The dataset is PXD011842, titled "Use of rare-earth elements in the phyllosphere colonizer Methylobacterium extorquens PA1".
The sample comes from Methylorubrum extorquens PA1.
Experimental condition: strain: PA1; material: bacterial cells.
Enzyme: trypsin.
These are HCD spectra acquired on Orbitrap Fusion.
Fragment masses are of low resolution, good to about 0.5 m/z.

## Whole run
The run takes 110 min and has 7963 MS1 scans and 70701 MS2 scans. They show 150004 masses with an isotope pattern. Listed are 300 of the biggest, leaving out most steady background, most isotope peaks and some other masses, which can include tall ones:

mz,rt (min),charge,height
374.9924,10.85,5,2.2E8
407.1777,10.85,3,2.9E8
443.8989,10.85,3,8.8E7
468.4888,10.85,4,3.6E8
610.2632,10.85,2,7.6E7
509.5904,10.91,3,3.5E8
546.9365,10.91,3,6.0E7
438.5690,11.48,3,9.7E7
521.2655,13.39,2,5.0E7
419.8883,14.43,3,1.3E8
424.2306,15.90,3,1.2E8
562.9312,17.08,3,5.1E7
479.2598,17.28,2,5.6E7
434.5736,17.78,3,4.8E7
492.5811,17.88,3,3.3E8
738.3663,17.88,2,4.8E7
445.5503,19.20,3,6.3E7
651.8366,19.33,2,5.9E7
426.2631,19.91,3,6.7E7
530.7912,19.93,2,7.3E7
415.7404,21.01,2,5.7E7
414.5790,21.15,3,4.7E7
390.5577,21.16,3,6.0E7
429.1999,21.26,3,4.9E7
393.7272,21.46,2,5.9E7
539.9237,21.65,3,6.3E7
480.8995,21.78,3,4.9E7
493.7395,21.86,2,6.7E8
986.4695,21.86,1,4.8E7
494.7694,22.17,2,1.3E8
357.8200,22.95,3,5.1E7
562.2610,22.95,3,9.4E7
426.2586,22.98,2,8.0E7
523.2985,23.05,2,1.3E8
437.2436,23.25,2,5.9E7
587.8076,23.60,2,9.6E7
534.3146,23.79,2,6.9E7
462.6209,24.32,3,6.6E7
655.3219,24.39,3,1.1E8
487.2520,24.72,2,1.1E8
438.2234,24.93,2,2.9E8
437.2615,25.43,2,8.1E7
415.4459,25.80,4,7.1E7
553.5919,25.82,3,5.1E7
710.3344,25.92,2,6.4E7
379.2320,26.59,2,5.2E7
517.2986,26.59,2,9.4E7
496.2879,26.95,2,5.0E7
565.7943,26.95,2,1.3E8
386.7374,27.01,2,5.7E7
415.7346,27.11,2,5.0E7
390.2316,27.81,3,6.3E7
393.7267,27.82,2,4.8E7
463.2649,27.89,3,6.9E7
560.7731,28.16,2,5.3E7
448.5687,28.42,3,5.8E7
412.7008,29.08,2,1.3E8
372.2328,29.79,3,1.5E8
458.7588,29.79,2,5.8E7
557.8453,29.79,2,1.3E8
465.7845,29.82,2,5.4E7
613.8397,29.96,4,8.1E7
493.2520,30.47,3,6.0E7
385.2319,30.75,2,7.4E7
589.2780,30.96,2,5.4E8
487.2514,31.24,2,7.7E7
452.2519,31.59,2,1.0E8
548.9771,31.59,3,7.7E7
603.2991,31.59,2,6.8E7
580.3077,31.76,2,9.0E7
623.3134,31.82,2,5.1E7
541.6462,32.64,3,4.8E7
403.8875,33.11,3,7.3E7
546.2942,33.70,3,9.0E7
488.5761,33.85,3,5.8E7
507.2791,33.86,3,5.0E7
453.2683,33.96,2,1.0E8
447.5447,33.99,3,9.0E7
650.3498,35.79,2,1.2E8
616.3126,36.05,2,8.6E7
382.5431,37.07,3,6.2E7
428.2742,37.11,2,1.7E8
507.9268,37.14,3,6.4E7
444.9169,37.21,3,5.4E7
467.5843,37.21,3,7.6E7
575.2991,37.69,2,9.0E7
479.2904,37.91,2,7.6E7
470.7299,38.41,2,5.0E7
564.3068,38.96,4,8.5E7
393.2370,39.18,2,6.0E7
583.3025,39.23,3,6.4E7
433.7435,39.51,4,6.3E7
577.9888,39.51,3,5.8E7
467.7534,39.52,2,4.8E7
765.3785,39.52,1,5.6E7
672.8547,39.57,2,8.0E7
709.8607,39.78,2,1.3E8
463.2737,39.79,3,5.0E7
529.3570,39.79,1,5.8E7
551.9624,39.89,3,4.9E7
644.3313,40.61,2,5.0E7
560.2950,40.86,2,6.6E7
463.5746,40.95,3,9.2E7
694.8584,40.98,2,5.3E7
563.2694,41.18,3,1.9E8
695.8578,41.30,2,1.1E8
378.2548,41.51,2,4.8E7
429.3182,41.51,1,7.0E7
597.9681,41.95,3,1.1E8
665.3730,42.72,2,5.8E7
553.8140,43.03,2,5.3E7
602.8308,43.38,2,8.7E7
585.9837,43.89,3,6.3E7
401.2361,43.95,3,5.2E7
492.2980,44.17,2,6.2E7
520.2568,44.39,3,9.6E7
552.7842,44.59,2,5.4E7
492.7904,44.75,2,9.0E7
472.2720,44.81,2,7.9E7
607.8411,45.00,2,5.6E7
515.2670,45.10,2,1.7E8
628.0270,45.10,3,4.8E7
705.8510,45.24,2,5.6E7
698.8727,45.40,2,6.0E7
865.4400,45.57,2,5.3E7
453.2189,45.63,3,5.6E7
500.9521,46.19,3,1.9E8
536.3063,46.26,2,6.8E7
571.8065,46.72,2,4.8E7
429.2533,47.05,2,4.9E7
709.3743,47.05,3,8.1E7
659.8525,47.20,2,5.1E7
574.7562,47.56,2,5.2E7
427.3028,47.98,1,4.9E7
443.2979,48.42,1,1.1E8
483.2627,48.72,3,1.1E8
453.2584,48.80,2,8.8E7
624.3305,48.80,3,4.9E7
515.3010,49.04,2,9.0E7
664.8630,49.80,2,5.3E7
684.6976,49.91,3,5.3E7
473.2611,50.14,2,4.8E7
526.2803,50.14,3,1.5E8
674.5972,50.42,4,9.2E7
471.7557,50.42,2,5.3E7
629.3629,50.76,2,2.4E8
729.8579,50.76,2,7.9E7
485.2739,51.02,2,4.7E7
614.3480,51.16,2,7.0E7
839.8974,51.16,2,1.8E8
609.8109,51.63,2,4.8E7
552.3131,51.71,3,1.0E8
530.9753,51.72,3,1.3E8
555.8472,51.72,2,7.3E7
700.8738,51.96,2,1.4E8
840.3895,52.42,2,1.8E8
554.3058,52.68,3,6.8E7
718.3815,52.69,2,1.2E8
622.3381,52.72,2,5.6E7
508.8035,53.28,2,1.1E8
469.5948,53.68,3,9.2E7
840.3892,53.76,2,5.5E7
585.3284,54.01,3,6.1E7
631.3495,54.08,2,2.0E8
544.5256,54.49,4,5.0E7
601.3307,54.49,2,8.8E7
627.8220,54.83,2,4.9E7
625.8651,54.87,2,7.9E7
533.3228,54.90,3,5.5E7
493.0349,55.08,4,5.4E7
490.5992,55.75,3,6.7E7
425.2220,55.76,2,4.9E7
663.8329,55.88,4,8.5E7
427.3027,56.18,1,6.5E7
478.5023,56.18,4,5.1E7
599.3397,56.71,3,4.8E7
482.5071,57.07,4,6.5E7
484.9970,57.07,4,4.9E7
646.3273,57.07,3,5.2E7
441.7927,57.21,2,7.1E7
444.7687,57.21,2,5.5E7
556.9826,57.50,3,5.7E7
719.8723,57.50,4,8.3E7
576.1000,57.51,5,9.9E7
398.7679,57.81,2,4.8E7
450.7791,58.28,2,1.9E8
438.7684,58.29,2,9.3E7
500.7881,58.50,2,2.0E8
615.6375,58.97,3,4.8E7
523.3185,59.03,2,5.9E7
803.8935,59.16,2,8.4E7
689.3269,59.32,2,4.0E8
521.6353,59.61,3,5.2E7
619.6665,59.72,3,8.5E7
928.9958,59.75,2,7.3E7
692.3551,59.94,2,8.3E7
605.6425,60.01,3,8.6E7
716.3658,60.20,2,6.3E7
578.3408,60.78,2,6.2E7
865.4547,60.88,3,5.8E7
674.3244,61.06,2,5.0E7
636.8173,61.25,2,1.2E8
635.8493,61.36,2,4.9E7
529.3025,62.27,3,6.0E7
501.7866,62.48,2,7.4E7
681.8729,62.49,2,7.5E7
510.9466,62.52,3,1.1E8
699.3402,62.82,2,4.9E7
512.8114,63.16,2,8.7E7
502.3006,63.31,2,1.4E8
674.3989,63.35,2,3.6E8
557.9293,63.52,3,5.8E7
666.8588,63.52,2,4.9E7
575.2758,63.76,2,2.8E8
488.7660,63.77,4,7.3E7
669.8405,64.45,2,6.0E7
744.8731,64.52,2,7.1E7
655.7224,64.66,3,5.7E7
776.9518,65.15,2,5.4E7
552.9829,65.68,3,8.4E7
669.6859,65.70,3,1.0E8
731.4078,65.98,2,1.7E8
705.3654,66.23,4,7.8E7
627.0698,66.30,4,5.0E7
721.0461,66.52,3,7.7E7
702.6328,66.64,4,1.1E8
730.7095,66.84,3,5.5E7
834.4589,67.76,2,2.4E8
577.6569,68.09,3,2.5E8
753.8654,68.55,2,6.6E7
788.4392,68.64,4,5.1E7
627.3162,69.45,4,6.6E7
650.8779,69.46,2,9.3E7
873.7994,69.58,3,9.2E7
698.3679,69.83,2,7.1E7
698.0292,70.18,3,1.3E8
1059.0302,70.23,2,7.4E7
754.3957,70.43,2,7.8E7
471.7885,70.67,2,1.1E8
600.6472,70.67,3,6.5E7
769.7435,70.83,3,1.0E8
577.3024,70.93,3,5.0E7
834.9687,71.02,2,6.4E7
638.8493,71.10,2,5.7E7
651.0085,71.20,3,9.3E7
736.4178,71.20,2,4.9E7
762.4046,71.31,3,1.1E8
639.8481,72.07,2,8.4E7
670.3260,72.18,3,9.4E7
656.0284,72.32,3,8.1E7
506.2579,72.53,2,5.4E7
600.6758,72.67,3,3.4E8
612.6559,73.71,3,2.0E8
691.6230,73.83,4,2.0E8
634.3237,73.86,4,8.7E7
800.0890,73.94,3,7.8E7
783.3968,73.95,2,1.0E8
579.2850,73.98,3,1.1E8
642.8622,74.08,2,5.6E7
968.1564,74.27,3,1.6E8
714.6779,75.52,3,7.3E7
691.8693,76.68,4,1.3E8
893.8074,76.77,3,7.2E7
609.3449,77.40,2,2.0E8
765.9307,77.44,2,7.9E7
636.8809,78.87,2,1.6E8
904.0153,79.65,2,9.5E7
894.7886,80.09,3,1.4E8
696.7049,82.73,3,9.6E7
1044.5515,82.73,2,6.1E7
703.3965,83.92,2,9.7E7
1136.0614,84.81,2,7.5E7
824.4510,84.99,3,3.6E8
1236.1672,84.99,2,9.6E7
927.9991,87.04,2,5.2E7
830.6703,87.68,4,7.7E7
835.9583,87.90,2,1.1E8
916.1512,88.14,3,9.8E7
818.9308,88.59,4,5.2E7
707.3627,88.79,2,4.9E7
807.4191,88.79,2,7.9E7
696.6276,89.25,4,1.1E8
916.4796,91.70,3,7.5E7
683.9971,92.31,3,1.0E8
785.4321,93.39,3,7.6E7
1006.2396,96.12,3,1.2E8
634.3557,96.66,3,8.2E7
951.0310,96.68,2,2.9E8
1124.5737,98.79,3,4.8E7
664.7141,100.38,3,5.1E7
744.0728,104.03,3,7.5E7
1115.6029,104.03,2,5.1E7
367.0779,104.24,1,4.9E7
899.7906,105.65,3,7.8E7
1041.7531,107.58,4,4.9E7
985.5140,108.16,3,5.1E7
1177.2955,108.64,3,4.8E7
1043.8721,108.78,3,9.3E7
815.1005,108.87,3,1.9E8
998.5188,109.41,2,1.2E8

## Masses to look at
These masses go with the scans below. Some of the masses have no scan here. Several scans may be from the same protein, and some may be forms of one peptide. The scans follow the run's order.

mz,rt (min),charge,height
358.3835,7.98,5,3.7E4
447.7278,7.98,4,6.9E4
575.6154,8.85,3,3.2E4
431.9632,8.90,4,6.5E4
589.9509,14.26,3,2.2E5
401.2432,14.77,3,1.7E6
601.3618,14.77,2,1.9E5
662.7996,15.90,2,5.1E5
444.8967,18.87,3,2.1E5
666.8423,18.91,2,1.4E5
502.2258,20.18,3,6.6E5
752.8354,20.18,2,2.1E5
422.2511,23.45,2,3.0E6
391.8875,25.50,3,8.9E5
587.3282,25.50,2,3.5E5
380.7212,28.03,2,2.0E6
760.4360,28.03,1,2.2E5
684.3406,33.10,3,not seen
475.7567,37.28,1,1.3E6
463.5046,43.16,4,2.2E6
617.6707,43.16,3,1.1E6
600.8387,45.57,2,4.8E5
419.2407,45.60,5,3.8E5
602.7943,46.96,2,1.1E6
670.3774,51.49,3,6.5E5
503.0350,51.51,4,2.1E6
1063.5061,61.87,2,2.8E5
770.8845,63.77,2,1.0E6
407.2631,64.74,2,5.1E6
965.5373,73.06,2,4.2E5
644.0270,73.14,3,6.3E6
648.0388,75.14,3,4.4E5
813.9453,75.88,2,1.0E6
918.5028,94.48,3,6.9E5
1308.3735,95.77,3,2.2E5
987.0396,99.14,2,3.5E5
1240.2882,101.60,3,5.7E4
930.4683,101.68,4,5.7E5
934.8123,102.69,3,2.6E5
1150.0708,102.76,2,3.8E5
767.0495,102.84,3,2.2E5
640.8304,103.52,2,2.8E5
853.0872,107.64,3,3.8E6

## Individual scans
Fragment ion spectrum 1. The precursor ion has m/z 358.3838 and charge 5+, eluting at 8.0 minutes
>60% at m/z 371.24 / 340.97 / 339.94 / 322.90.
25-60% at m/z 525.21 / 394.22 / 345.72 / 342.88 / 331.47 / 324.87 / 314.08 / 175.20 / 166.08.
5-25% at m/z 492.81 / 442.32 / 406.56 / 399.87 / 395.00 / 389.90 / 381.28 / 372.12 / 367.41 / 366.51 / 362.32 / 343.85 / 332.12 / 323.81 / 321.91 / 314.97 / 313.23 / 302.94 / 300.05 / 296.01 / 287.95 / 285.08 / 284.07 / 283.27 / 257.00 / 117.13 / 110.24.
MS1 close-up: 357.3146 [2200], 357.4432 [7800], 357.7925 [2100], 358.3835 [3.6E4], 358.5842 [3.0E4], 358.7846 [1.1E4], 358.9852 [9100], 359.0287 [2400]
Identified fragments: 175.20 = y1, 331.47 = y2, 166.08 = y2(2+), 322.90 = y5(2+), 371.24 = y6(2+), 442.32 = y8(2+), 313.23 = b4, 110.24 = H immonium
Best hit: AGSPDRPSHAAPPTDRR
How sure: almost certain
From: Uncharacterized protein (BK022_02850, A0A1S1P4K5, Methylorubrum extorquens)

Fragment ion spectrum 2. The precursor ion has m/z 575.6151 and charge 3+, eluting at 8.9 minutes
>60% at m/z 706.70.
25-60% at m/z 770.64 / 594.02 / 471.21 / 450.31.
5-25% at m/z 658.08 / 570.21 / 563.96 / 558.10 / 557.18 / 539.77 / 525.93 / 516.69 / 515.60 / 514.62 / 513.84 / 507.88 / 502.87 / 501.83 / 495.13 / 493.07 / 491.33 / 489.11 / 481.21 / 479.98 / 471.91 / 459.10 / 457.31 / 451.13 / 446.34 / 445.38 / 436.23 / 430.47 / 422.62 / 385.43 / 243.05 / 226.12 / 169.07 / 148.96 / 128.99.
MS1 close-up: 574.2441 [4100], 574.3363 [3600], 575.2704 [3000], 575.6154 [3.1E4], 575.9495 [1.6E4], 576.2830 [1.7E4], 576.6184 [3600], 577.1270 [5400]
Identified fragments: 430.47 = y4, 770.64 = y7, 450.31 = y8(2+), 507.88 = y9(2+), 594.02 = y11(2+), 658.08 = y12(2+), 706.70 = y13(2+)
Best hit: GQGAPKGDDESPRGPTR
How sure: almost certain
From: Probable periplasmic serine endoprotease DegP-like (TK0001_3147, A0A2N9AR28, Methylorubrum extorquens)

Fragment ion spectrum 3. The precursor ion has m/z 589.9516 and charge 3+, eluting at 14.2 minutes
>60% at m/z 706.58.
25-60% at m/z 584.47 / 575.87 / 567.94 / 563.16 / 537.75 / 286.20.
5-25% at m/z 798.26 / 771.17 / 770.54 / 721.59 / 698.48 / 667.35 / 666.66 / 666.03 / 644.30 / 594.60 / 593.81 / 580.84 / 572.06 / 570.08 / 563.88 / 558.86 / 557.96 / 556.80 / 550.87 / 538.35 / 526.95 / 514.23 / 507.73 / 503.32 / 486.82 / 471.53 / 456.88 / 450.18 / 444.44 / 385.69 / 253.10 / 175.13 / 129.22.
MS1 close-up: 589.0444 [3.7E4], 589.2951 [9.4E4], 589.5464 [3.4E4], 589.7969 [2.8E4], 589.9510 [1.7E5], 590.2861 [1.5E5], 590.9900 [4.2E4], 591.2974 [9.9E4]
Against scan 2, the neutral mass is about 43.01 Da heavier. Recurring here: scan 2's y8(2+), y9(2+), y11(2+) and y13(2+).
Identified fragments: 175.13 = y1, 385.69 = y7(2+), 450.18 = y8(2+), 507.73 = y9(2+), 593.81 = y11(2+), 706.58 = y13(2+), 471.53 = y13(3+), 514.23 = y15(3+), 286.20 = b3, 698.48 = b14(2+), 770.54 = y7 or y15(2+)
Best hit: [+43.0058]-GQGAPKGDDESPRGPTR
How sure: highly likely
From: Probable periplasmic serine endoprotease DegP-like (TK0001_3147, A0A2N9AR28, Methylorubrum extorquens)

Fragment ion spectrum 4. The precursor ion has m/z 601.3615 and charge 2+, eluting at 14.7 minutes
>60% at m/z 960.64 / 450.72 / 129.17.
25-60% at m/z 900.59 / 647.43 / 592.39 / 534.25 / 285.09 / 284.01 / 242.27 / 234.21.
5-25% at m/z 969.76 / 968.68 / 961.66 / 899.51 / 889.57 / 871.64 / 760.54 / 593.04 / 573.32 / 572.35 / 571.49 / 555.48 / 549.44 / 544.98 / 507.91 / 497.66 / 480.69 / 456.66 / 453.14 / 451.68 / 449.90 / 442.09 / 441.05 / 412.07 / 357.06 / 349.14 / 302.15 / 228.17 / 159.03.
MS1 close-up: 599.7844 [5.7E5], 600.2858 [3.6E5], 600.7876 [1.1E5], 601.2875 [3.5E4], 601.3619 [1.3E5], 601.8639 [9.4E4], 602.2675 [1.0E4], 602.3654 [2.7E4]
Identified fragments: 234.21 = y2, 349.14 = y3, 534.25 = y5, 647.43 = y6, 760.54 = y7, 889.57 = y8, 960.64 = y9, 544.98 = y10(2+), 242.27 = b2, 555.48 = b5, 968.68 = b9, 129.17 = y1-H2O, 871.64 = y8-H2O, 592.39 = precursor-H2O(2+), 961.66 = y9 M+1
Best hit: LKAEIIGKDSK
How sure: almost certain
From: Probable periplasmic serine endoprotease DegP-like (TK0001_3147, A0A2N9AR28, Methylorubrum extorquens)

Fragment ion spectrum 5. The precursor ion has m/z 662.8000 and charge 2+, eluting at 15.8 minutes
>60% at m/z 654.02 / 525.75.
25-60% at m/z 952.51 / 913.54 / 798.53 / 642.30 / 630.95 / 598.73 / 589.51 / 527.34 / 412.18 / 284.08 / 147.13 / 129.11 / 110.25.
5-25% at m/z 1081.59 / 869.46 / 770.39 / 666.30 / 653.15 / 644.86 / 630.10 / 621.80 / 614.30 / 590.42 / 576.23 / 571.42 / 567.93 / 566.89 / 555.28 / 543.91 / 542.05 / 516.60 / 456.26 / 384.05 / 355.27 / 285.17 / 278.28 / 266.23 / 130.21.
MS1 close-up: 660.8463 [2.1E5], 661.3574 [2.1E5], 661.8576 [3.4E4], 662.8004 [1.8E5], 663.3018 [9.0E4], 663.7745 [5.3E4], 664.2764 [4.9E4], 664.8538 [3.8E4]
Identified fragments: 147.13 = y1, 284.08 = y2, 355.27 = y3, 456.26 = y4, 555.28 = y5, 278.28 = y5(2+), 798.53 = y7, 913.54 = y8, 525.75 = y9(2+), 412.18 = b3, 527.34 = b4, 642.30 = b5, 770.39 = b6, 869.46 = b7, 129.11 = y1-H2O, 266.23 = y2-H2O, 952.51 = b8-H2O, 614.30 = a5, 654.02 = precursor-H2O(2+), 110.25 = H immonium
Best hit: [-17.0265]-QYHDDQVTAHK
How sure: almost certain
From: DUF305 domain-containing protein (BK022_13360, A0A1S1P4R1, Methylorubrum extorquens)

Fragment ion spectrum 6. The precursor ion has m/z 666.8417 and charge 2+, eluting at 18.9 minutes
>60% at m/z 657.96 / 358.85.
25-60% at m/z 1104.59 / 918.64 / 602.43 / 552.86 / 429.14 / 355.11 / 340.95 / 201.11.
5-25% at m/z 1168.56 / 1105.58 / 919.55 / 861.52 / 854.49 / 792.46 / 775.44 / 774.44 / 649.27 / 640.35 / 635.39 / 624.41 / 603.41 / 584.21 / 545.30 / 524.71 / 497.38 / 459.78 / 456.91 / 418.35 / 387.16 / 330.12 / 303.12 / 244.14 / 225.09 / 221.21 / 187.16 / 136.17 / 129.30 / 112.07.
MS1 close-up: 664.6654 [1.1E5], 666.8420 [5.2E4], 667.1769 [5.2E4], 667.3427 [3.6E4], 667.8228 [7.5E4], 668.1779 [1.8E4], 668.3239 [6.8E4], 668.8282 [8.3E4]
Identified fragments: 303.12 = y2, 418.35 = y3, 602.43 = y5, 774.44 = y7, 861.52 = y8, 918.64 = y9, 459.78 = y9(2+), 524.71 = y10(2+), 1104.59 = y11, 552.86 = y11(2+), 1168.56 = b12-H2O, 201.11 = a2, 387.16 = a4, 657.96 = precursor-H2O(2+), 603.41 = y5 M+1, 919.55 = y9 M+1, 1105.58 = y11 M+1
Best hit: EVGEGSTAALDRK
How sure: almost certain
From: Phosphatase PAP2 family protein (KEC54_17920, A0AAX3WAB4, Methylorubrum extorquens)

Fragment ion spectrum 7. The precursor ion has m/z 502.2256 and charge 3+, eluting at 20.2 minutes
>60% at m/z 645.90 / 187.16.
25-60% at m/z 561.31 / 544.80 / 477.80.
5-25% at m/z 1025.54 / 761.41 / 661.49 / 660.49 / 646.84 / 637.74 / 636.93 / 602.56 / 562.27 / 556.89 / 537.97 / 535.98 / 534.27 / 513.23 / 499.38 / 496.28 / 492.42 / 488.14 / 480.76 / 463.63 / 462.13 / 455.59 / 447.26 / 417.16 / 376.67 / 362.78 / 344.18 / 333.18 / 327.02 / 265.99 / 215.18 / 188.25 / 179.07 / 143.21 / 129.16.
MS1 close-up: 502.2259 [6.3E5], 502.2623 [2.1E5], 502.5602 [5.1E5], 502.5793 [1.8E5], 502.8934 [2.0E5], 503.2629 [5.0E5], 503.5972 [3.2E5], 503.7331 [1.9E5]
Identified fragments: 179.07 = y1, 265.99 = y2, 544.80 = y9(2+), 602.56 = y10(2+), 645.90 = y11(2+), 215.18 = b2, 417.16 = b4, 344.18 = b6(2+), 513.23 = y5-H2O, 535.98 = y9-H2O(2+), 636.93 = y11-H2O(2+), 187.16 = a2, 496.28 = precursor-H2O(3+)
Best hit: TISDIRQC[+57.0215]GHASC[+57.0215]
How sure: almost certain
From: Putative periplasmic oxidoreductase thioredoxin domain (TK0001_1895, A0A2N9AMB3, Methylorubrum extorquens)

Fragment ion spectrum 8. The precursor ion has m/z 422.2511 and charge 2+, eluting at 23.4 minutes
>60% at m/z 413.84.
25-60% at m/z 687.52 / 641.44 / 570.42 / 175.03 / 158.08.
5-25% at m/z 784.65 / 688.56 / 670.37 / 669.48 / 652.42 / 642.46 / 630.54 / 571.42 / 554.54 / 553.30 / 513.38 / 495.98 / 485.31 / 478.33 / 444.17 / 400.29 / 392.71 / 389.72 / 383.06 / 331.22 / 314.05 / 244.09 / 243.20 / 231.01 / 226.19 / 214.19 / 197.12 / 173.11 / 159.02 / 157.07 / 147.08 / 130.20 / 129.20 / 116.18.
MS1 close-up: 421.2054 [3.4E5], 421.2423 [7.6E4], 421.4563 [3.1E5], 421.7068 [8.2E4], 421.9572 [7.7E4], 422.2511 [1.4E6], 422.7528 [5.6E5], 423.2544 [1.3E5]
Identified fragments: 175.03 = y1, 331.22 = y3, 444.17 = y4, 630.54 = y5, 687.52 = y6, 214.19 = b2, 400.29 = b3, 513.38 = b4, 570.42 = b5, 669.48 = b6, 197.12 = b2-NH3, 553.30 = b5-NH3, 652.42 = b6-NH3, 129.20 = a1, 670.37 = b6 M+1, 688.56 = y6 M+1
Best hit: RGWIGVR
How sure: almost certain
From: Probable periplasmic serine endoprotease DegP-like (TK0001_3147, A0A2N9AR28, Methylorubrum extorquens)

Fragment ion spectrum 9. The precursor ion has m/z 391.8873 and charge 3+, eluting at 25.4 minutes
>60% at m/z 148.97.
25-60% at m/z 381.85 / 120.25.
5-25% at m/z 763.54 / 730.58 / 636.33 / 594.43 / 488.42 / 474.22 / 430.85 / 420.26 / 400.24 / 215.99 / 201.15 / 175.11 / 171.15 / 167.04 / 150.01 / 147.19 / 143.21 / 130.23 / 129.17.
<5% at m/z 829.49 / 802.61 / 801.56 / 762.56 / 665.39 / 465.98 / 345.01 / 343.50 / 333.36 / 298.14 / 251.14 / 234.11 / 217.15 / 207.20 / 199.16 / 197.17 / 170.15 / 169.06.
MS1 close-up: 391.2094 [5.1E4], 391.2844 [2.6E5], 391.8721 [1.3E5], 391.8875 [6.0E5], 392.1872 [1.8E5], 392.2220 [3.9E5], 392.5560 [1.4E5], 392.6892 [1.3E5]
Identified fragments: 175.11 = y1, 400.24 = y3, 594.43 = y5, 665.39 = y6, 333.36 = y6(2+), 762.56 = y7, 381.85 = y7(2+), 129.17 = b2
Best hit: AGLGIPAGHPQR
How sure: almost certain
From: Glutathione S-transferase family protein (KEC54_14670, A0AAX3W8U4, Methylorubrum extorquens)

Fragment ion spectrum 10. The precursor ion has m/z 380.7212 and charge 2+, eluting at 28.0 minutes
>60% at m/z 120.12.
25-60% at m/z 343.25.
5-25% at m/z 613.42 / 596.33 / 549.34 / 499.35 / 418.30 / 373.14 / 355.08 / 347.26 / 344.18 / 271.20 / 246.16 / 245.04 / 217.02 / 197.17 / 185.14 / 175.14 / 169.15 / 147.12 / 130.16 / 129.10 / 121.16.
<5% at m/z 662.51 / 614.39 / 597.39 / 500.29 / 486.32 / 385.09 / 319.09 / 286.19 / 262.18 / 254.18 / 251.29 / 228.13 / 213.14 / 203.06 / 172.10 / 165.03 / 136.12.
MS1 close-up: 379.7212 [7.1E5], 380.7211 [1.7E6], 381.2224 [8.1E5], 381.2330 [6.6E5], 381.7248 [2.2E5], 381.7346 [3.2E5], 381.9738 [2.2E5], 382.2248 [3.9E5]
Identified fragments: 147.12 = y1, 246.16 = y2, 343.25 = y3, 499.35 = y5, 613.42 = y6, 262.18 = b2, 319.09 = b3, 418.30 = b4, 614.39 = b6, 129.10 = y1-H2O, 228.13 = y2-H2O, 245.04 = b2-NH3, 596.33 = b6-H2O or y6-NH3, 500.29 = y5 M+1
Best hit: FNGVPVK
How sure: almost certain
From: Probable periplasmic serine endoprotease DegP-like (TK0001_3147, A0A2N9AR28, Methylorubrum extorquens)

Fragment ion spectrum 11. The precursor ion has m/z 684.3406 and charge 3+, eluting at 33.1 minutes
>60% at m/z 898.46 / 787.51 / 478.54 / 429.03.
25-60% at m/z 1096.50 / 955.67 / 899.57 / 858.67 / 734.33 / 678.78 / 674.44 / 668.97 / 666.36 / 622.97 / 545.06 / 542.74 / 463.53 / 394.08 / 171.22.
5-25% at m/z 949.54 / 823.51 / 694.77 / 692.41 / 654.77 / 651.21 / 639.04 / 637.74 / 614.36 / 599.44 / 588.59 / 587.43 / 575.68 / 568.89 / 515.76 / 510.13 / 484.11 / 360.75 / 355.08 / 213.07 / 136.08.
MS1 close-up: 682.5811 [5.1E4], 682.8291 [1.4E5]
Identified fragments: 542.74 = y5, 599.44 = y6, 787.51 = y8, 858.67 = y9, 955.67 = y10, 478.54 = y10(2+), 898.46 = b8, 1096.50 = b10, 823.51 = b17-H2O(2+), 678.78 = precursor-H2O(3+), 899.57 = b8 M+1
Best hit: RGEVEDPDPTPASTGPGQIK
How sure: highly likely
From: Phosphatase PAP2 family protein (KEC54_17920, A0AAX3WAB4, Methylorubrum extorquens)

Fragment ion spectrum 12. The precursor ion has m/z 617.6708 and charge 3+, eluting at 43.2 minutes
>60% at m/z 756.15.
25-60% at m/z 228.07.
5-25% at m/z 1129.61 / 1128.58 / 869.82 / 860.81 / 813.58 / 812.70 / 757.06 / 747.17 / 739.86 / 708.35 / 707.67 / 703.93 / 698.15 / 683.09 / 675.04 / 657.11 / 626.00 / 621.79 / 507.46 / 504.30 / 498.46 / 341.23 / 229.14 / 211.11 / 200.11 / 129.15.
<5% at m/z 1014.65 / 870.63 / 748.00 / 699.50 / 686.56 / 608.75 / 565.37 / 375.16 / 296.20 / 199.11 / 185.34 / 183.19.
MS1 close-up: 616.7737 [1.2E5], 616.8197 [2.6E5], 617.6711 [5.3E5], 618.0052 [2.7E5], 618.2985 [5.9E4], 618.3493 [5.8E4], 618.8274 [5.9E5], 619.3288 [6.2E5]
Identified fragments: 375.16 = y3, 507.46 = y9(2+), 1128.58 = y10, 621.79 = y11(2+), 657.11 = y12(2+), 707.67 = y13(2+), 756.15 = y14(2+), 812.70 = y15(2+), 869.82 = y16(2+), 228.07 = b2, 341.23 = b3, 675.04 = b13(2+), 129.15 = y1-H2O, 747.17 = y14-H2O(2+), 211.11 = b2-NH3, 200.11 = a2, 1129.61 = y10 M+1
Best hit: LNLPTALDSAHQSKLDK
How sure: almost certain
From: DUF305 domain-containing protein (BK022_13360, A0A1S1P4R1, Methylorubrum extorquens)

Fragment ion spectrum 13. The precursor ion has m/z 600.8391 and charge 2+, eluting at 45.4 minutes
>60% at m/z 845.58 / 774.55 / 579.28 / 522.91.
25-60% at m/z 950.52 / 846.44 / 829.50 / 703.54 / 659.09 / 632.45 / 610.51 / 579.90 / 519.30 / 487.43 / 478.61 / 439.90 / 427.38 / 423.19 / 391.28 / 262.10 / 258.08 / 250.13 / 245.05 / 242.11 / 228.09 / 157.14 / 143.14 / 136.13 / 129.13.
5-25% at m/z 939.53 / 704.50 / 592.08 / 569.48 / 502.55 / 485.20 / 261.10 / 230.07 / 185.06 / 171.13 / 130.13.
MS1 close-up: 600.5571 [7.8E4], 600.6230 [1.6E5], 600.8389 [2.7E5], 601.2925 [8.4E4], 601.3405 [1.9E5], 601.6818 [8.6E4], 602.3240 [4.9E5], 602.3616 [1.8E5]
Identified fragments: 262.10 = y2, 391.28 = y3, 519.30 = y4, 632.45 = y5, 703.54 = y6, 774.55 = y7, 845.58 = y8, 487.43 = y9(2+), 522.91 = y10(2+), 157.14 = b1, 228.09 = b2, 427.38 = b4, 569.48 = b6, 939.53 = b9, 129.13 = a1, 592.08 = precursor-H2O(2+), 704.50 = y6 M+1, 846.44 = y8 M+1
Best hit: [+43.0058]-LAQAAALKESR
How sure: highly likely
From: Putative periplasmic oxidoreductase thioredoxin domain (TK0001_1895, A0A2N9AMB3, Methylorubrum extorquens)

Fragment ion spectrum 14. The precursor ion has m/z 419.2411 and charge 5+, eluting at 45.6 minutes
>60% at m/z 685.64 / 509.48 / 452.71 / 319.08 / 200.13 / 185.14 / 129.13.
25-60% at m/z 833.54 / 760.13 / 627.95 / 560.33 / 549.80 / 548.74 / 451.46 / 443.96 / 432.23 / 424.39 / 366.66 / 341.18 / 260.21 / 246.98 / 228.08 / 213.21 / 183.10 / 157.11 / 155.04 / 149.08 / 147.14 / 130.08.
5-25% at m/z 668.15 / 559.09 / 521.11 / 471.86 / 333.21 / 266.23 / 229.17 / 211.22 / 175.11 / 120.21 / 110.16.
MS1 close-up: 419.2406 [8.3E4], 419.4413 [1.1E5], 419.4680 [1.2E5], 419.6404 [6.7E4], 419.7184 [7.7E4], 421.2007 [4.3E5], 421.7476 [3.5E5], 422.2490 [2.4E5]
Relative to scan 12, the neutral mass is about 241.18 Da heavier. Recurring here: scan 12's b2 and b3. Shifted by that mass, divided by the ion's charge: that scan's y9(2+) to 627.95 (y11(2+) here).
Identified fragments: 147.14 = y1, 260.21 = y2, 548.74 = y9(2+), 627.95 = y11(2+), 685.64 = y12(2+), 228.08 = b2, 341.18 = b3, 129.13 = y1-H2O, 200.13 = a2, 110.16 = H immonium
Best hit: LNLPTALDSAHQSKLDKLK
How sure: highly likely
From: DUF305 domain-containing protein (BK022_13360, A0A1S1P4R1, Methylorubrum extorquens)

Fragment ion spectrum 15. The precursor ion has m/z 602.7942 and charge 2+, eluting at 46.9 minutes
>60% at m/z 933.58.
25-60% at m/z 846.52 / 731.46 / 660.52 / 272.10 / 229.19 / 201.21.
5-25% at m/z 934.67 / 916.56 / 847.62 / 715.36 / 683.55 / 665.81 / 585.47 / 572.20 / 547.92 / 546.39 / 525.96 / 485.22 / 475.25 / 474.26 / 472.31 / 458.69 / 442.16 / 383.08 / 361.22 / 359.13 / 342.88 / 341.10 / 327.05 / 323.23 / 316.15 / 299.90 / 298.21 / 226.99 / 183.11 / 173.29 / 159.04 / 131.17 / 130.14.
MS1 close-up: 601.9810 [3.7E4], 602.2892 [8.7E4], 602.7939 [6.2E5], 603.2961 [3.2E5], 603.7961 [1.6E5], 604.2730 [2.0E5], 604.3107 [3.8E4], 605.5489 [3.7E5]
Identified fragments: 474.26 = y4, 229.19 = b2, 472.31 = b5, 660.52 = b7, 731.46 = b8, 715.36 = y7-H2O, 201.21 = a2
Best hit: EVGEGSTAALDR
How sure: highly likely
From: Phosphatase PAP2 family protein (KEC54_17920, A0AAX3WAB4, Methylorubrum extorquens)

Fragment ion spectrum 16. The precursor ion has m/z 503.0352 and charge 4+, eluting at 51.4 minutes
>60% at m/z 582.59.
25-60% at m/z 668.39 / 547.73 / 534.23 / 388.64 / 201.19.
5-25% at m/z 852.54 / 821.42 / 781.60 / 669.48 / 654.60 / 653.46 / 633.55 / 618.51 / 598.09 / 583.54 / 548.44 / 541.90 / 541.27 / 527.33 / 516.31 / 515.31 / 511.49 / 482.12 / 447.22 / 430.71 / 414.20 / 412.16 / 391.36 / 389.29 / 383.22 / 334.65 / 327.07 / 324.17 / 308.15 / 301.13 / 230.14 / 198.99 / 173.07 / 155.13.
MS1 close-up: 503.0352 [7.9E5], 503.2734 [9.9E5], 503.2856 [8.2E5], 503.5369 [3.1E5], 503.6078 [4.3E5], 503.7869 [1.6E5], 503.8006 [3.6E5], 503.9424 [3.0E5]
Identified fragments: 516.31 = y4, 653.46 = y5, 781.60 = y6, 391.36 = y6(2+), 534.23 = y9(2+), 582.59 = y10(2+), 388.64 = y10(3+), 821.42 = y15(2+), 547.73 = y15(3+)
Best hit: AAPEPPLVAPGLDKHVIER
How sure: highly likely
From: UPF0104 family protein (BK022_07340, A0A1S1P6C8, Methylorubrum extorquens)

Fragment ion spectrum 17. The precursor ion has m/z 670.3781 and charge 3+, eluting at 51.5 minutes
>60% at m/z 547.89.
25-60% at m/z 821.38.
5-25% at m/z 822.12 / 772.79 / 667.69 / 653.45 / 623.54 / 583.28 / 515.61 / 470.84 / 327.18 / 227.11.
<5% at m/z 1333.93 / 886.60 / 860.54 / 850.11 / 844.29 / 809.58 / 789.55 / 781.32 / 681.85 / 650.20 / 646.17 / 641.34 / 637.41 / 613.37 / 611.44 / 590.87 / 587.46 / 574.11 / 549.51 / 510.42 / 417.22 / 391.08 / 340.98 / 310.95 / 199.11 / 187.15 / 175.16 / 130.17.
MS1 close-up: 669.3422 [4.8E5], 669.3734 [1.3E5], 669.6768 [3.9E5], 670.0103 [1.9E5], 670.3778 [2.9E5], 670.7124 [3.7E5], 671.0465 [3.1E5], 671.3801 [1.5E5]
Same neutral mass as scan 16, at another charge and at about the same time. The peaks in common include that scan's y5, y6, y15(2+) and y15(3+).
Identified fragments: 175.16 = y1, 417.22 = y3, 653.45 = y5, 327.18 = y5(2+), 781.32 = y6, 1333.93 = y12, 667.69 = y12(2+), 515.61 = y14(3+), 821.38 = y15(2+), 547.89 = y15(3+), 590.87 = y16(3+)
Best hit: AAPEPPLVAPGLDKHVIER
How sure: highly likely
From: UPF0104 family protein (BK022_07340, A0A1S1P6C8, Methylorubrum extorquens)

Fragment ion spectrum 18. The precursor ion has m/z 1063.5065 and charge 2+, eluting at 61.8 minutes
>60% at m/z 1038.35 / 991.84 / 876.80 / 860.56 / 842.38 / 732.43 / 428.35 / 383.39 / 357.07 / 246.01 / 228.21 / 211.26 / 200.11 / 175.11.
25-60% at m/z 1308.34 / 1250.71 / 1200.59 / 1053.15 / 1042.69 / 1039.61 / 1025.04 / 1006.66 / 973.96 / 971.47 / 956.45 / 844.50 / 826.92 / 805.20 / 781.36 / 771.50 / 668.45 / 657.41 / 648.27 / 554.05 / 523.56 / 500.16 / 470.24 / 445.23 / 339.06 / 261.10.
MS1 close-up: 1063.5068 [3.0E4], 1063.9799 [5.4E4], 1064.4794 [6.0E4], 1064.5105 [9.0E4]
Identified fragments: 261.10 = y2, 445.23 = y4, 732.43 = y7, 860.56 = y8, 1250.71 = y11, 1006.66 = y18(2+), 228.21 = b2, 357.07 = b3, 211.26 = b2-NH3, 200.11 = a2
Best hit: NIESGPYDNYIQTDAAINK
How sure: almost certain
From: Probable periplasmic serine endoprotease DegP-like (TK0001_3147, A0A2N9AR28, Methylorubrum extorquens)

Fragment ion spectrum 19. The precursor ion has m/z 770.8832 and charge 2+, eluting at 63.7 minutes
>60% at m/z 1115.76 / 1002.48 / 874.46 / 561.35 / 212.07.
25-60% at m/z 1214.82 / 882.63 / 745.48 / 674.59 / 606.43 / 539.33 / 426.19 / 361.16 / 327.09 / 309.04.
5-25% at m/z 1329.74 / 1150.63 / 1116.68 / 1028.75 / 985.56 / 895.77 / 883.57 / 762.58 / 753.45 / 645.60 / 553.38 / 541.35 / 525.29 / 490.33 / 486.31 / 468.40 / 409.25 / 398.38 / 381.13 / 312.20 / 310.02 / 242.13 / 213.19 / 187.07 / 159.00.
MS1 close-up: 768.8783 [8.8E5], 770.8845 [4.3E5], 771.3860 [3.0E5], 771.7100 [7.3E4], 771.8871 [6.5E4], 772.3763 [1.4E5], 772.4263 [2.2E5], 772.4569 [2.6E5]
Identified fragments: 361.16 = y3, 490.33 = y4, 561.35 = y5, 674.59 = y6, 745.48 = y7, 874.46 = y8, 1002.48 = y9, 1115.76 = y10, 1214.82 = y11, 1329.74 = y12, 212.07 = b2, 327.09 = b3, 426.19 = b4, 539.33 = b5, 985.56 = y9-NH3, 309.04 = b3-H2O, 409.25 = b4-NH3, 398.38 = a4, 1116.68 = y10 M+1
Best hit: NPDVLQEAIAEGER
How sure: almost certain
From: Putative periplasmic oxidoreductase thioredoxin domain (TK0001_1895, A0A2N9AMB3, Methylorubrum extorquens)

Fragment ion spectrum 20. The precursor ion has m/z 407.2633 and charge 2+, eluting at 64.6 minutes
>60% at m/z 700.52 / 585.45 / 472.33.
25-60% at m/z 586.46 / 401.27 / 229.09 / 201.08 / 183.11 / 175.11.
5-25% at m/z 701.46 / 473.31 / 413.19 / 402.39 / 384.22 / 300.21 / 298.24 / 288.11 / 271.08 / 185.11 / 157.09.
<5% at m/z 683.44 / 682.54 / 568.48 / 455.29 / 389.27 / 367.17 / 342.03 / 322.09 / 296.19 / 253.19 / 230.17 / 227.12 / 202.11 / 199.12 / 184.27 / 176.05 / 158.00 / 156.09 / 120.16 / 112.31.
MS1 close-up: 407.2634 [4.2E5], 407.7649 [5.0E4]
Identified fragments: 175.11 = y1, 288.11 = y2, 401.27 = y3, 472.33 = y4, 585.45 = y5, 700.52 = y6, 229.09 = b2, 413.19 = b4, 157.09 = y1-H2O, 271.08 = y2-NH3, 384.22 = y3-NH3, 455.29 = y4-NH3, 201.08 = a2, 402.39 = y3 M+1, 473.31 = y4 M+1, 586.46 = y5 M+1, 701.46 = y6 M+1
Best hit: IDLALLR
How sure: more likely than not
Close rivals: LDIAILR (less likely)
Leucine and isoleucine cannot be told apart here.
From: Probable periplasmic serine endoprotease DegP-like (TK0001_3147, A0A2N9AR28, Methylorubrum extorquens)

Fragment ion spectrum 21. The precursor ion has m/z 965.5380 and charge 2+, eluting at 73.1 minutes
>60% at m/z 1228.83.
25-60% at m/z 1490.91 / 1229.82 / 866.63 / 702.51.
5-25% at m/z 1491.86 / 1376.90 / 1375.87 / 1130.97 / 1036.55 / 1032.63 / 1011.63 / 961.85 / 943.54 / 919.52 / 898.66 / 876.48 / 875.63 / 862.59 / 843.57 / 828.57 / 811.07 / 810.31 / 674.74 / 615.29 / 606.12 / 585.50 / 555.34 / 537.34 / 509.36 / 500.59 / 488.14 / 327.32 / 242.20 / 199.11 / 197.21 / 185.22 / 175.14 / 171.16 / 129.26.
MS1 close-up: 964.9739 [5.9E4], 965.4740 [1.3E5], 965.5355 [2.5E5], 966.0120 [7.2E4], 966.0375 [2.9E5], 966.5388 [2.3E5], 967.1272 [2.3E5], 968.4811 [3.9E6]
Identified fragments: 175.14 = y1, 862.59 = y8, 919.52 = y9, 1032.63 = y10, 1228.83 = y12, 615.29 = y12(2+), 1375.87 = y13, 1490.91 = y14, 810.31 = y15(2+), 866.63 = y16(2+), 199.11 = b2, 555.34 = b5, 702.51 = b6, 898.66 = b8, 1011.63 = b9, 606.12 = y12-H2O(2+), 537.34 = b5-H2O, 171.16 = a2, 1229.82 = y12 M+1, 1376.90 = y13 M+1, 1491.86 = y14 M+1
Best hit: VVLKDFPVLGAESLEASR
How sure: almost certain
From: Putative periplasmic oxidoreductase thioredoxin domain (TK0001_1895, A0A2N9AMB3, Methylorubrum extorquens)

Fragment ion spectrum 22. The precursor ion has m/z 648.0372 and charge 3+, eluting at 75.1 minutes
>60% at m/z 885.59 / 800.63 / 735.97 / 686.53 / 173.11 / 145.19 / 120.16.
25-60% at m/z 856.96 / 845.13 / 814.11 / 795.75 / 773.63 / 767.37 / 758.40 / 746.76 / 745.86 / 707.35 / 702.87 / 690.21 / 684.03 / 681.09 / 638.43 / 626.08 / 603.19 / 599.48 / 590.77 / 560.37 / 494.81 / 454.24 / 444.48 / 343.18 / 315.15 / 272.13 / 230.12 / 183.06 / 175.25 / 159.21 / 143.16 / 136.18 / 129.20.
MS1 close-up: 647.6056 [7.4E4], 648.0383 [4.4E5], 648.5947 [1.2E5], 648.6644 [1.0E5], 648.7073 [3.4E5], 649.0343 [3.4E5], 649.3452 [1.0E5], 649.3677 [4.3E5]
Identified fragments: 686.53 = y13(2+), 735.97 = y14(2+), 856.96 = y16(2+), 885.59 = y17(2+), 590.77 = y17(3+), 173.11 = b2, 230.12 = b3, 145.19 = a2, 343.18 = y3 or b4, 800.63 = y15(2+) or b16(2+), 120.16 = F immonium
Best hit: TAGLEVGDVIVKFNGVPVK
How sure: highly likely
From: Probable periplasmic serine endoprotease DegP-like (TK0001_3147, A0A2N9AR28, Methylorubrum extorquens)

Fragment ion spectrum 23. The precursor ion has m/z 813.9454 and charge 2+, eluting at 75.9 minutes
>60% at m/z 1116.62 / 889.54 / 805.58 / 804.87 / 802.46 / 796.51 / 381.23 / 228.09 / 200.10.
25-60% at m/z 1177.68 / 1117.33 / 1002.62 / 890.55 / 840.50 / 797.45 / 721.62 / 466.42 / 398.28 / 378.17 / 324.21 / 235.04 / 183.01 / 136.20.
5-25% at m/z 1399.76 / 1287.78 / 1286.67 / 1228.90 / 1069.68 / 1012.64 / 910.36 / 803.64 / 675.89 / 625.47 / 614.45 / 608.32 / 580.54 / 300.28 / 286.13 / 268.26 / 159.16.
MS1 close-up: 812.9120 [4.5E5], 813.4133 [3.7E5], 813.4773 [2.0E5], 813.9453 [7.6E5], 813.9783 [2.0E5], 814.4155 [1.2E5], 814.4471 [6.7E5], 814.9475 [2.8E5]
Identified fragments: 802.46 = y7, 889.54 = y8, 1002.62 = y9, 1116.62 = y10, 1286.67 = y12, 1399.76 = y13, 228.09 = b2, 398.28 = b4, 625.47 = b6, 324.21 = b3-NH3, 381.23 = b4-NH3, 608.32 = b6-NH3, 200.10 = a2, 804.87 = precursor-H2O(2+), 803.64 = y7 M+1, 890.55 = y8 M+1, 1287.78 = y12 M+1
Best hit: QVLGLNLSGLNDEVR
How sure: almost certain
From: Probable periplasmic serine endoprotease DegP-like (TK0001_3147, A0A2N9AR28, Methylorubrum extorquens)

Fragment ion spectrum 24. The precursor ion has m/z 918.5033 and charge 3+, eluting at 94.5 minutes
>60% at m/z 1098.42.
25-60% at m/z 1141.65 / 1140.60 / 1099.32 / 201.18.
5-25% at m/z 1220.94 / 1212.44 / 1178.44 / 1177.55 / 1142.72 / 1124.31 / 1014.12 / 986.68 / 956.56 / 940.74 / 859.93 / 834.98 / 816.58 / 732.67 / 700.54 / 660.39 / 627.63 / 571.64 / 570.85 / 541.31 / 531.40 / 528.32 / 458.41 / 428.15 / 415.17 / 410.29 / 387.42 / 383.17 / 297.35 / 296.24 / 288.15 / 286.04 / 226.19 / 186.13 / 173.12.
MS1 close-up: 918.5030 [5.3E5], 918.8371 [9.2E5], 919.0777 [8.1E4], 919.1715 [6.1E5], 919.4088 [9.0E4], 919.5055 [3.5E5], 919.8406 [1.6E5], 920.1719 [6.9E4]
Identified fragments: 531.40 = y4, 660.39 = y5, 816.58 = y7, 986.68 = y9, 1140.60 = y11, 570.85 = y11(2+), 940.74 = y18(2+), 1014.12 = y19(2+), 1098.42 = y21(2+), 732.67 = y21(3+), 1177.55 = y23(2+), 1220.94 = y24(2+), 201.18 = b2, 458.41 = b5, 296.24 = b3-H2O, 383.17 = b4-H2O, 541.31 = b6-H2O, 173.12 = a2, 627.63 = y12(2+) or y18(3+), 1141.65 = y11 M+1
Best hit: LSLSGTPAFVIGDEILPGAVGVEPMRK
How sure: almost certain
From: Putative periplasmic oxidoreductase thioredoxin domain (TK0001_1895, A0A2N9AMB3, Methylorubrum extorquens)

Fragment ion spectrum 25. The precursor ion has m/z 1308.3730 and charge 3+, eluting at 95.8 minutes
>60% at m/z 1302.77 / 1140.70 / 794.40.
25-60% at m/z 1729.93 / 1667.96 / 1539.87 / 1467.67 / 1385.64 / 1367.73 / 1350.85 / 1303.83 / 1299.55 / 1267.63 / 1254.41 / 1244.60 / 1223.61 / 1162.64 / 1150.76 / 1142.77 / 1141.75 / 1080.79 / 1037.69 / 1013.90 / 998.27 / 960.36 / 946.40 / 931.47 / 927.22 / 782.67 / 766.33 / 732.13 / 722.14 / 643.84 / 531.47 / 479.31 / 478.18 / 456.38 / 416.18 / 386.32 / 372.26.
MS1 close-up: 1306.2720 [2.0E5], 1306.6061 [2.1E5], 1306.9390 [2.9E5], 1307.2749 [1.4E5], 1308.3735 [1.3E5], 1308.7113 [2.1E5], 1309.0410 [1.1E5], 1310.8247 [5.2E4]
Identified fragments: 531.47 = y4, 1140.70 = y11, 1667.96 = y16, 1013.90 = y19(2+), 766.33 = y22(3+), 416.18 = y3-H2O, 1141.75 = y11 M+1
Best hit: AALTENVGLGDKLSLSGTPAFVIGDEILPGAVGVEPMRK selected as M+1
How sure: less likely
From: Putative periplasmic oxidoreductase thioredoxin domain (TK0001_1895, A0A2N9AMB3, Methylorubrum extorquens), if the peptide is right

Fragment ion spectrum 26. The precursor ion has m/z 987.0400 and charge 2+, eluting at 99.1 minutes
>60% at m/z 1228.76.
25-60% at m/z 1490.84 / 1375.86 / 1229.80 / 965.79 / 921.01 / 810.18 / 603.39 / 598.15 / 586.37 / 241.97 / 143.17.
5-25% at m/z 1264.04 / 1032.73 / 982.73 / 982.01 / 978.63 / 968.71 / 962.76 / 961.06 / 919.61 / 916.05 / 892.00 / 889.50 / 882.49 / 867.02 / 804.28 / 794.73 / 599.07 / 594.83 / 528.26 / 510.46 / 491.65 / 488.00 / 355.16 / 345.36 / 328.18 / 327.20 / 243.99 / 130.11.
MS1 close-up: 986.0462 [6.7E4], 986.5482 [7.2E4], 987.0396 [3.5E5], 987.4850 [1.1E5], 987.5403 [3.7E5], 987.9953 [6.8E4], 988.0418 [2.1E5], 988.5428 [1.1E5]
Identified fragments: 919.61 = y9, 1032.73 = y10, 1228.76 = y12, 1375.86 = y13, 1490.84 = y14, 810.18 = y15(2+), 916.05 = y17(2+), 143.17 = b1, 241.97 = b2, 355.16 = b3, 598.15 = b5, 327.20 = a3, 1229.80 = y12 M+1
Best hit: [+43.0058]-VVLKDFPVLGAESLEASR
How sure: about even
From: Putative periplasmic oxidoreductase thioredoxin domain (TK0001_1895, A0A2N9AMB3, Methylorubrum extorquens), if the peptide is right

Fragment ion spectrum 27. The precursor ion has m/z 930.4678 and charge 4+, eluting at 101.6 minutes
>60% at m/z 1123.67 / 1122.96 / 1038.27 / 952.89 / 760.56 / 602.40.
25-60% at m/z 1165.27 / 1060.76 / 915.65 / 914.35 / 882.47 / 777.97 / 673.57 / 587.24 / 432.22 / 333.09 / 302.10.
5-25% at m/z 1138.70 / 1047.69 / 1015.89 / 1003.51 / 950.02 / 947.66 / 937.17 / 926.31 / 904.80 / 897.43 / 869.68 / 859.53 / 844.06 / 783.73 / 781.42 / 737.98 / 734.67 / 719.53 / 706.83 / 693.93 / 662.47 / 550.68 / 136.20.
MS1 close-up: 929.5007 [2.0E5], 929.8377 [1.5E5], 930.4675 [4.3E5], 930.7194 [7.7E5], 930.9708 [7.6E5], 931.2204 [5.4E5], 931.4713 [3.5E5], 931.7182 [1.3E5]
Identified fragments: 333.09 = y3, 432.22 = y4, 602.40 = y6, 673.57 = y7, 760.56 = y8, 859.53 = y9, 1003.51 = y11, 1060.76 = y12, 915.65 = y20(2+), 1123.67 = y23(2+), 1015.89 = y30(3+), 587.24 = b6, 1122.96 = b21(2+), 781.42 = b22(3+), 926.31 = precursor-H2O(4+)
Best hit: AVPFGDSDKMRPGDWVMAIGNPFGLGGSVSAGIVSAR
How sure: highly likely
From: Probable periplasmic serine endoprotease DegP-like (TK0001_3147, A0A2N9AR28, Methylorubrum extorquens)

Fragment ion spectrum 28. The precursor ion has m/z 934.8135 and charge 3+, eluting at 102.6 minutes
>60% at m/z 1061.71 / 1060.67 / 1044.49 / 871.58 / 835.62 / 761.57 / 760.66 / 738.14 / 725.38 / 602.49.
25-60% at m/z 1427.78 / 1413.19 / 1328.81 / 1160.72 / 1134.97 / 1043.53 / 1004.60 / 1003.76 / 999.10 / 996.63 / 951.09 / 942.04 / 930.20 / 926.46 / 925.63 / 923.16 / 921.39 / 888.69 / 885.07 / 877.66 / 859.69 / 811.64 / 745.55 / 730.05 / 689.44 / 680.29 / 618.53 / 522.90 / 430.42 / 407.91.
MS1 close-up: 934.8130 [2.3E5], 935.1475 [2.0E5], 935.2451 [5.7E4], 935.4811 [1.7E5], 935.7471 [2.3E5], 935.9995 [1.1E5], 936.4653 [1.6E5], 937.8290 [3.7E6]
Compared with scan 27, the neutral mass is about 916.42 Da lighter. Shared peaks include that scan's y6, y8, y9, y11 and y12.
Identified fragments: 602.49 = y6, 760.66 = y8, 859.69 = y9, 1003.76 = y11, 1060.67 = y12, 689.44 = y15(2+), 738.14 = y16(2+), 1044.49 = b9, 522.90 = b9(2+), 1328.81 = b12, 1061.71 = y12 M+1
Best hit: MRPGDWVMAIGNPFGLGGSVSAGIVSAR
How sure: highly likely
From: Probable periplasmic serine endoprotease DegP-like (TK0001_3147, A0A2N9AR28, Methylorubrum extorquens)

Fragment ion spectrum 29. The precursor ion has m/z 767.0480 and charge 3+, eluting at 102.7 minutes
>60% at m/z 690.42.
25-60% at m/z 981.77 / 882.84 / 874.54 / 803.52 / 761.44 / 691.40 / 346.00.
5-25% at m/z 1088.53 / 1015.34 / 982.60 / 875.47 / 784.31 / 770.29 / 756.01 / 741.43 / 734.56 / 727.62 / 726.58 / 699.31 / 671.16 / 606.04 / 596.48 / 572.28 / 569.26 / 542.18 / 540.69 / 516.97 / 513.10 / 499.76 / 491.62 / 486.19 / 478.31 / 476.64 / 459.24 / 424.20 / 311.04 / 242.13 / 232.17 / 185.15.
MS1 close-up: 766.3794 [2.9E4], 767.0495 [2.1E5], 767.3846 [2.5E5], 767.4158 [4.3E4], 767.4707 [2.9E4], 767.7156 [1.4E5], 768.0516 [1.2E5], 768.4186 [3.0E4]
Identified fragments: 232.17 = y2, 478.31 = y4, 690.42 = y6, 346.00 = y6(2+), 803.52 = y7, 874.54 = y8, 1088.53 = y10, 882.84 = b8, 981.77 = b9, 761.44 = precursor-H2O(3+), 691.40 = y6 M+1, 875.47 = y8 M+1, 982.60 = b9 M+1
Best hit: VTQEPVDLVVMDVALPDMDGR
How sure: highly likely
From: DNA-binding response regulator (BK022_18935, A0A1S1P1B5, Methylorubrum extorquens)

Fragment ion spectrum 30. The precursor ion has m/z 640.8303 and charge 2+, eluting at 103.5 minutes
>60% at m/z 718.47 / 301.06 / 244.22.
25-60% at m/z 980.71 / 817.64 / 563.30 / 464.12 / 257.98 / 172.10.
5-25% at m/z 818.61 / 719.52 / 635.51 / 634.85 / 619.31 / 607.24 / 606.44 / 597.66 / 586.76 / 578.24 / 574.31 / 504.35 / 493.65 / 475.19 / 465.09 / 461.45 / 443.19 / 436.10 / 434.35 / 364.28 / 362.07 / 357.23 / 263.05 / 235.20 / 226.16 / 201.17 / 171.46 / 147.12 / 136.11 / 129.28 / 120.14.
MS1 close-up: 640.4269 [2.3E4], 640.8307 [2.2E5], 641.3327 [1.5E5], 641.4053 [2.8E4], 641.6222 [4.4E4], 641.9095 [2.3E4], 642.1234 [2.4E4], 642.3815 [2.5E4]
Identified fragments: nothing assigned
Best hit: unknown

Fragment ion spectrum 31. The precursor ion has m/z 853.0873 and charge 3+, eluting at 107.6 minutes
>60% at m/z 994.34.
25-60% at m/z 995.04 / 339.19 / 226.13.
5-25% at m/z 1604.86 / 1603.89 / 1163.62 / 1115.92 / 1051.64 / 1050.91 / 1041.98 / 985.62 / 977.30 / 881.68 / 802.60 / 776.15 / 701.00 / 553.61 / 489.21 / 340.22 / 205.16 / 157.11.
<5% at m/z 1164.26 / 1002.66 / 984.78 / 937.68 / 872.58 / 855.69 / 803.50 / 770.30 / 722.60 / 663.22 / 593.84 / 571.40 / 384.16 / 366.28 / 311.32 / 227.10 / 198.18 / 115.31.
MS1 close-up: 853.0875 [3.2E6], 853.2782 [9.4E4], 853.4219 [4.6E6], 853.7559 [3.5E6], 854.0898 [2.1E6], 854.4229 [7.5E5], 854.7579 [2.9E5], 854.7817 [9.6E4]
Identified fragments: 226.13 = y3(2+), 855.69 = y6, 1002.66 = y7, 1115.92 = y8, 1603.89 = y12, 802.60 = y12(2+), 881.68 = y14(2+), 994.34 = y16(2+), 663.22 = y16(3+), 1050.91 = y17(2+), 701.00 = y17(3+), 776.15 = y19(3+), 571.40 = b5, 1051.64 = b10, 872.58 = y14-H2O(2+), 205.16 = a2, 1604.86 = y12 M+1
Best hit: TMPQLPQGTPFEDLFEEFFKR
How sure: highly likely
From: Probable periplasmic serine endoprotease DegP-like (TK0001_3147, A0A2N9AR28, Methylorubrum extorquens)

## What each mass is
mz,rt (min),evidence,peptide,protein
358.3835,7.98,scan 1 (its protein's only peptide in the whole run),AGSPDRPSHAAPPTDRR,Uncharacterized protein (A0A1S1P4K5) (rests on one peptide)
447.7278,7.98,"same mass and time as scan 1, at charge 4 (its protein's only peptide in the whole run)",AGSPDRPSHAAPPTDRR,Uncharacterized protein (A0A1S1P4K5) (rests on one peptide)
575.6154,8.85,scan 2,GQGAPKGDDESPRGPTR,Probable periplasmic serine endoprotease DegP-like (A0A2N9AR28)
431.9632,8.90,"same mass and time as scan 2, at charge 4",GQGAPKGDDESPRGPTR,Probable periplasmic serine endoprotease DegP-like (A0A2N9AR28)
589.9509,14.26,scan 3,[+43.0058]-GQGAPKGDDESPRGPTR,Probable periplasmic serine endoprotease DegP-like (A0A2N9AR28)
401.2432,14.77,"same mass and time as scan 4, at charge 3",LKAEIIGKDSK,Probable periplasmic serine endoprotease DegP-like (A0A2N9AR28)
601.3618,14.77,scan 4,LKAEIIGKDSK,Probable periplasmic serine endoprotease DegP-like (A0A2N9AR28)
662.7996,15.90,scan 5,[-17.0265]-QYHDDQVTAHK,DUF305 domain-containing protein (A0A1S1P4R1)
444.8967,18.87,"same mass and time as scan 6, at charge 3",EVGEGSTAALDRK,Phosphatase PAP2 family protein (A0AAX3WAB4)
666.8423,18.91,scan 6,EVGEGSTAALDRK,Phosphatase PAP2 family protein (A0AAX3WAB4)
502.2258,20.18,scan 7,TISDIRQC[+57.0215]GHASC[+57.0215],Putative periplasmic oxidoreductase thioredoxin domain (A0A2N9AMB3)
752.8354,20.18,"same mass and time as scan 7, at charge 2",TISDIRQC[+57.0215]GHASC[+57.0215],Putative periplasmic oxidoreductase thioredoxin domain (A0A2N9AMB3)
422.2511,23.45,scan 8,RGWIGVR,Probable periplasmic serine endoprotease DegP-like (A0A2N9AR28)
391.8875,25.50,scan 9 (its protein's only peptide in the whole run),AGLGIPAGHPQR,Glutathione S-transferase family protein (A0AAX3W8U4) (rests on one peptide)
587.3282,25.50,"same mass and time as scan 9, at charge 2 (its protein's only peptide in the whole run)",AGLGIPAGHPQR,Glutathione S-transferase family protein (A0AAX3W8U4) (rests on one peptide)
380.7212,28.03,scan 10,FNGVPVK,Probable periplasmic serine endoprotease DegP-like (A0A2N9AR28)
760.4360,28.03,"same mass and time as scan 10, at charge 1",FNGVPVK,Probable periplasmic serine endoprotease DegP-like (A0A2N9AR28)
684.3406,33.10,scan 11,RGEVEDPDPTPASTGPGQIK,Phosphatase PAP2 family protein (A0AAX3WAB4)
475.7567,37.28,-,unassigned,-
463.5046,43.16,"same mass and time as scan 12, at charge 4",LNLPTALDSAHQSKLDK,DUF305 domain-containing protein (A0A1S1P4R1)
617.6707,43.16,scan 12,LNLPTALDSAHQSKLDK,DUF305 domain-containing protein (A0A1S1P4R1)
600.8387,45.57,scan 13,[+43.0058]-LAQAAALKESR,Putative periplasmic oxidoreductase thioredoxin domain (A0A2N9AMB3)
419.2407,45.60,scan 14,LNLPTALDSAHQSKLDKLK,DUF305 domain-containing protein (A0A1S1P4R1)
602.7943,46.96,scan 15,EVGEGSTAALDR,Phosphatase PAP2 family protein (A0AAX3WAB4)
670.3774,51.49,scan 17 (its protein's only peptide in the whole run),AAPEPPLVAPGLDKHVIER,UPF0104 family protein (A0A1S1P6C8) (rests on one peptide)
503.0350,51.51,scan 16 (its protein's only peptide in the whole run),AAPEPPLVAPGLDKHVIER,UPF0104 family protein (A0A1S1P6C8) (rests on one peptide)
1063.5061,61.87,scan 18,NIESGPYDNYIQTDAAINK,Probable periplasmic serine endoprotease DegP-like (A0A2N9AR28)
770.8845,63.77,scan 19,NPDVLQEAIAEGER,Putative periplasmic oxidoreductase thioredoxin domain (A0A2N9AMB3)
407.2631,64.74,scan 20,IDLALLR (I or L uncertain),Probable periplasmic serine endoprotease DegP-like (A0A2N9AR28)
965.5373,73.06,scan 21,VVLKDFPVLGAESLEASR,Putative periplasmic oxidoreductase thioredoxin domain (A0A2N9AMB3)
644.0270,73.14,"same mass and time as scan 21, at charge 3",VVLKDFPVLGAESLEASR,Putative periplasmic oxidoreductase thioredoxin domain (A0A2N9AMB3)
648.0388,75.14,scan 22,TAGLEVGDVIVKFNGVPVK,Probable periplasmic serine endoprotease DegP-like (A0A2N9AR28)
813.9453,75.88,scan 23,QVLGLNLSGLNDEVR,Probable periplasmic serine endoprotease DegP-like (A0A2N9AR28)
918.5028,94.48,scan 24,LSLSGTPAFVIGDEILPGAVGVEPMRK,Putative periplasmic oxidoreductase thioredoxin domain (A0A2N9AMB3)
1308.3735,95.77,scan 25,AALTENVGLGDKLSLSGTPAFVIGDEILPGAVGVEPMRK selected as M+1 (only a guess),"Putative periplasmic oxidoreductase thioredoxin domain (A0A2N9AMB3), if the peptide is right"
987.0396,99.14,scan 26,[+43.0058]-VVLKDFPVLGAESLEASR (only a guess),"Putative periplasmic oxidoreductase thioredoxin domain (A0A2N9AMB3), if the peptide is right"
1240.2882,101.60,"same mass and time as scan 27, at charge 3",AVPFGDSDKMRPGDWVMAIGNPFGLGGSVSAGIVSAR,Probable periplasmic serine endoprotease DegP-like (A0A2N9AR28)
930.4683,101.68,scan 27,AVPFGDSDKMRPGDWVMAIGNPFGLGGSVSAGIVSAR,Probable periplasmic serine endoprotease DegP-like (A0A2N9AR28)
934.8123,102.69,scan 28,MRPGDWVMAIGNPFGLGGSVSAGIVSAR,Probable periplasmic serine endoprotease DegP-like (A0A2N9AR28)
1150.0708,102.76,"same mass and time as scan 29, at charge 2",VTQEPVDLVVMDVALPDMDGR,DNA-binding response regulator (A0A1S1P1B5)
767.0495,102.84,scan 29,VTQEPVDLVVMDVALPDMDGR,DNA-binding response regulator (A0A1S1P1B5)
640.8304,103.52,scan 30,unassigned,-
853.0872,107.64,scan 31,TMPQLPQGTPFEDLFEEFFKR,Probable periplasmic serine endoprotease DegP-like (A0A2N9AR28)

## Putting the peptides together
- Scans 2, 3, 4, 8, 10, 18, 20, 22, 23, 27, 28 and 31: 11 peptides of Probable periplasmic serine endoprotease DegP-like (TK0001_3147, A0A2N9AR28, Methylorubrum extorquens). These scans cover residues 78-98, 100-116, 156-173, 184-220, 223-241, 296-302, 336-354 and 414-428 of its 511 residues.
- Scans 5, 12 and 14: 3 peptides of DUF305 domain-containing protein (BK022_13360, A0A1S1P4R1, Methylorubrum extorquens). These scans cover residues 100-118 and 128-138 of its 181 residues.
- Scans 6, 11 and 15: 3 peptides of Phosphatase PAP2 family protein (KEC54_17920, A0AAX3WAB4, Methylorubrum extorquens). These scans cover residues 52-64 and 242-261 of its 267 residues.
- Scans 7, 13, 19, 21 and 24: 5 peptides of Putative periplasmic oxidoreductase thioredoxin domain (TK0001_1895, A0A2N9AMB3, Methylorubrum extorquens). These scans cover residues 57-70, 78-88, 139-156 and 226-265 of its 265 residues. Scans 25 and 26 may belong here too.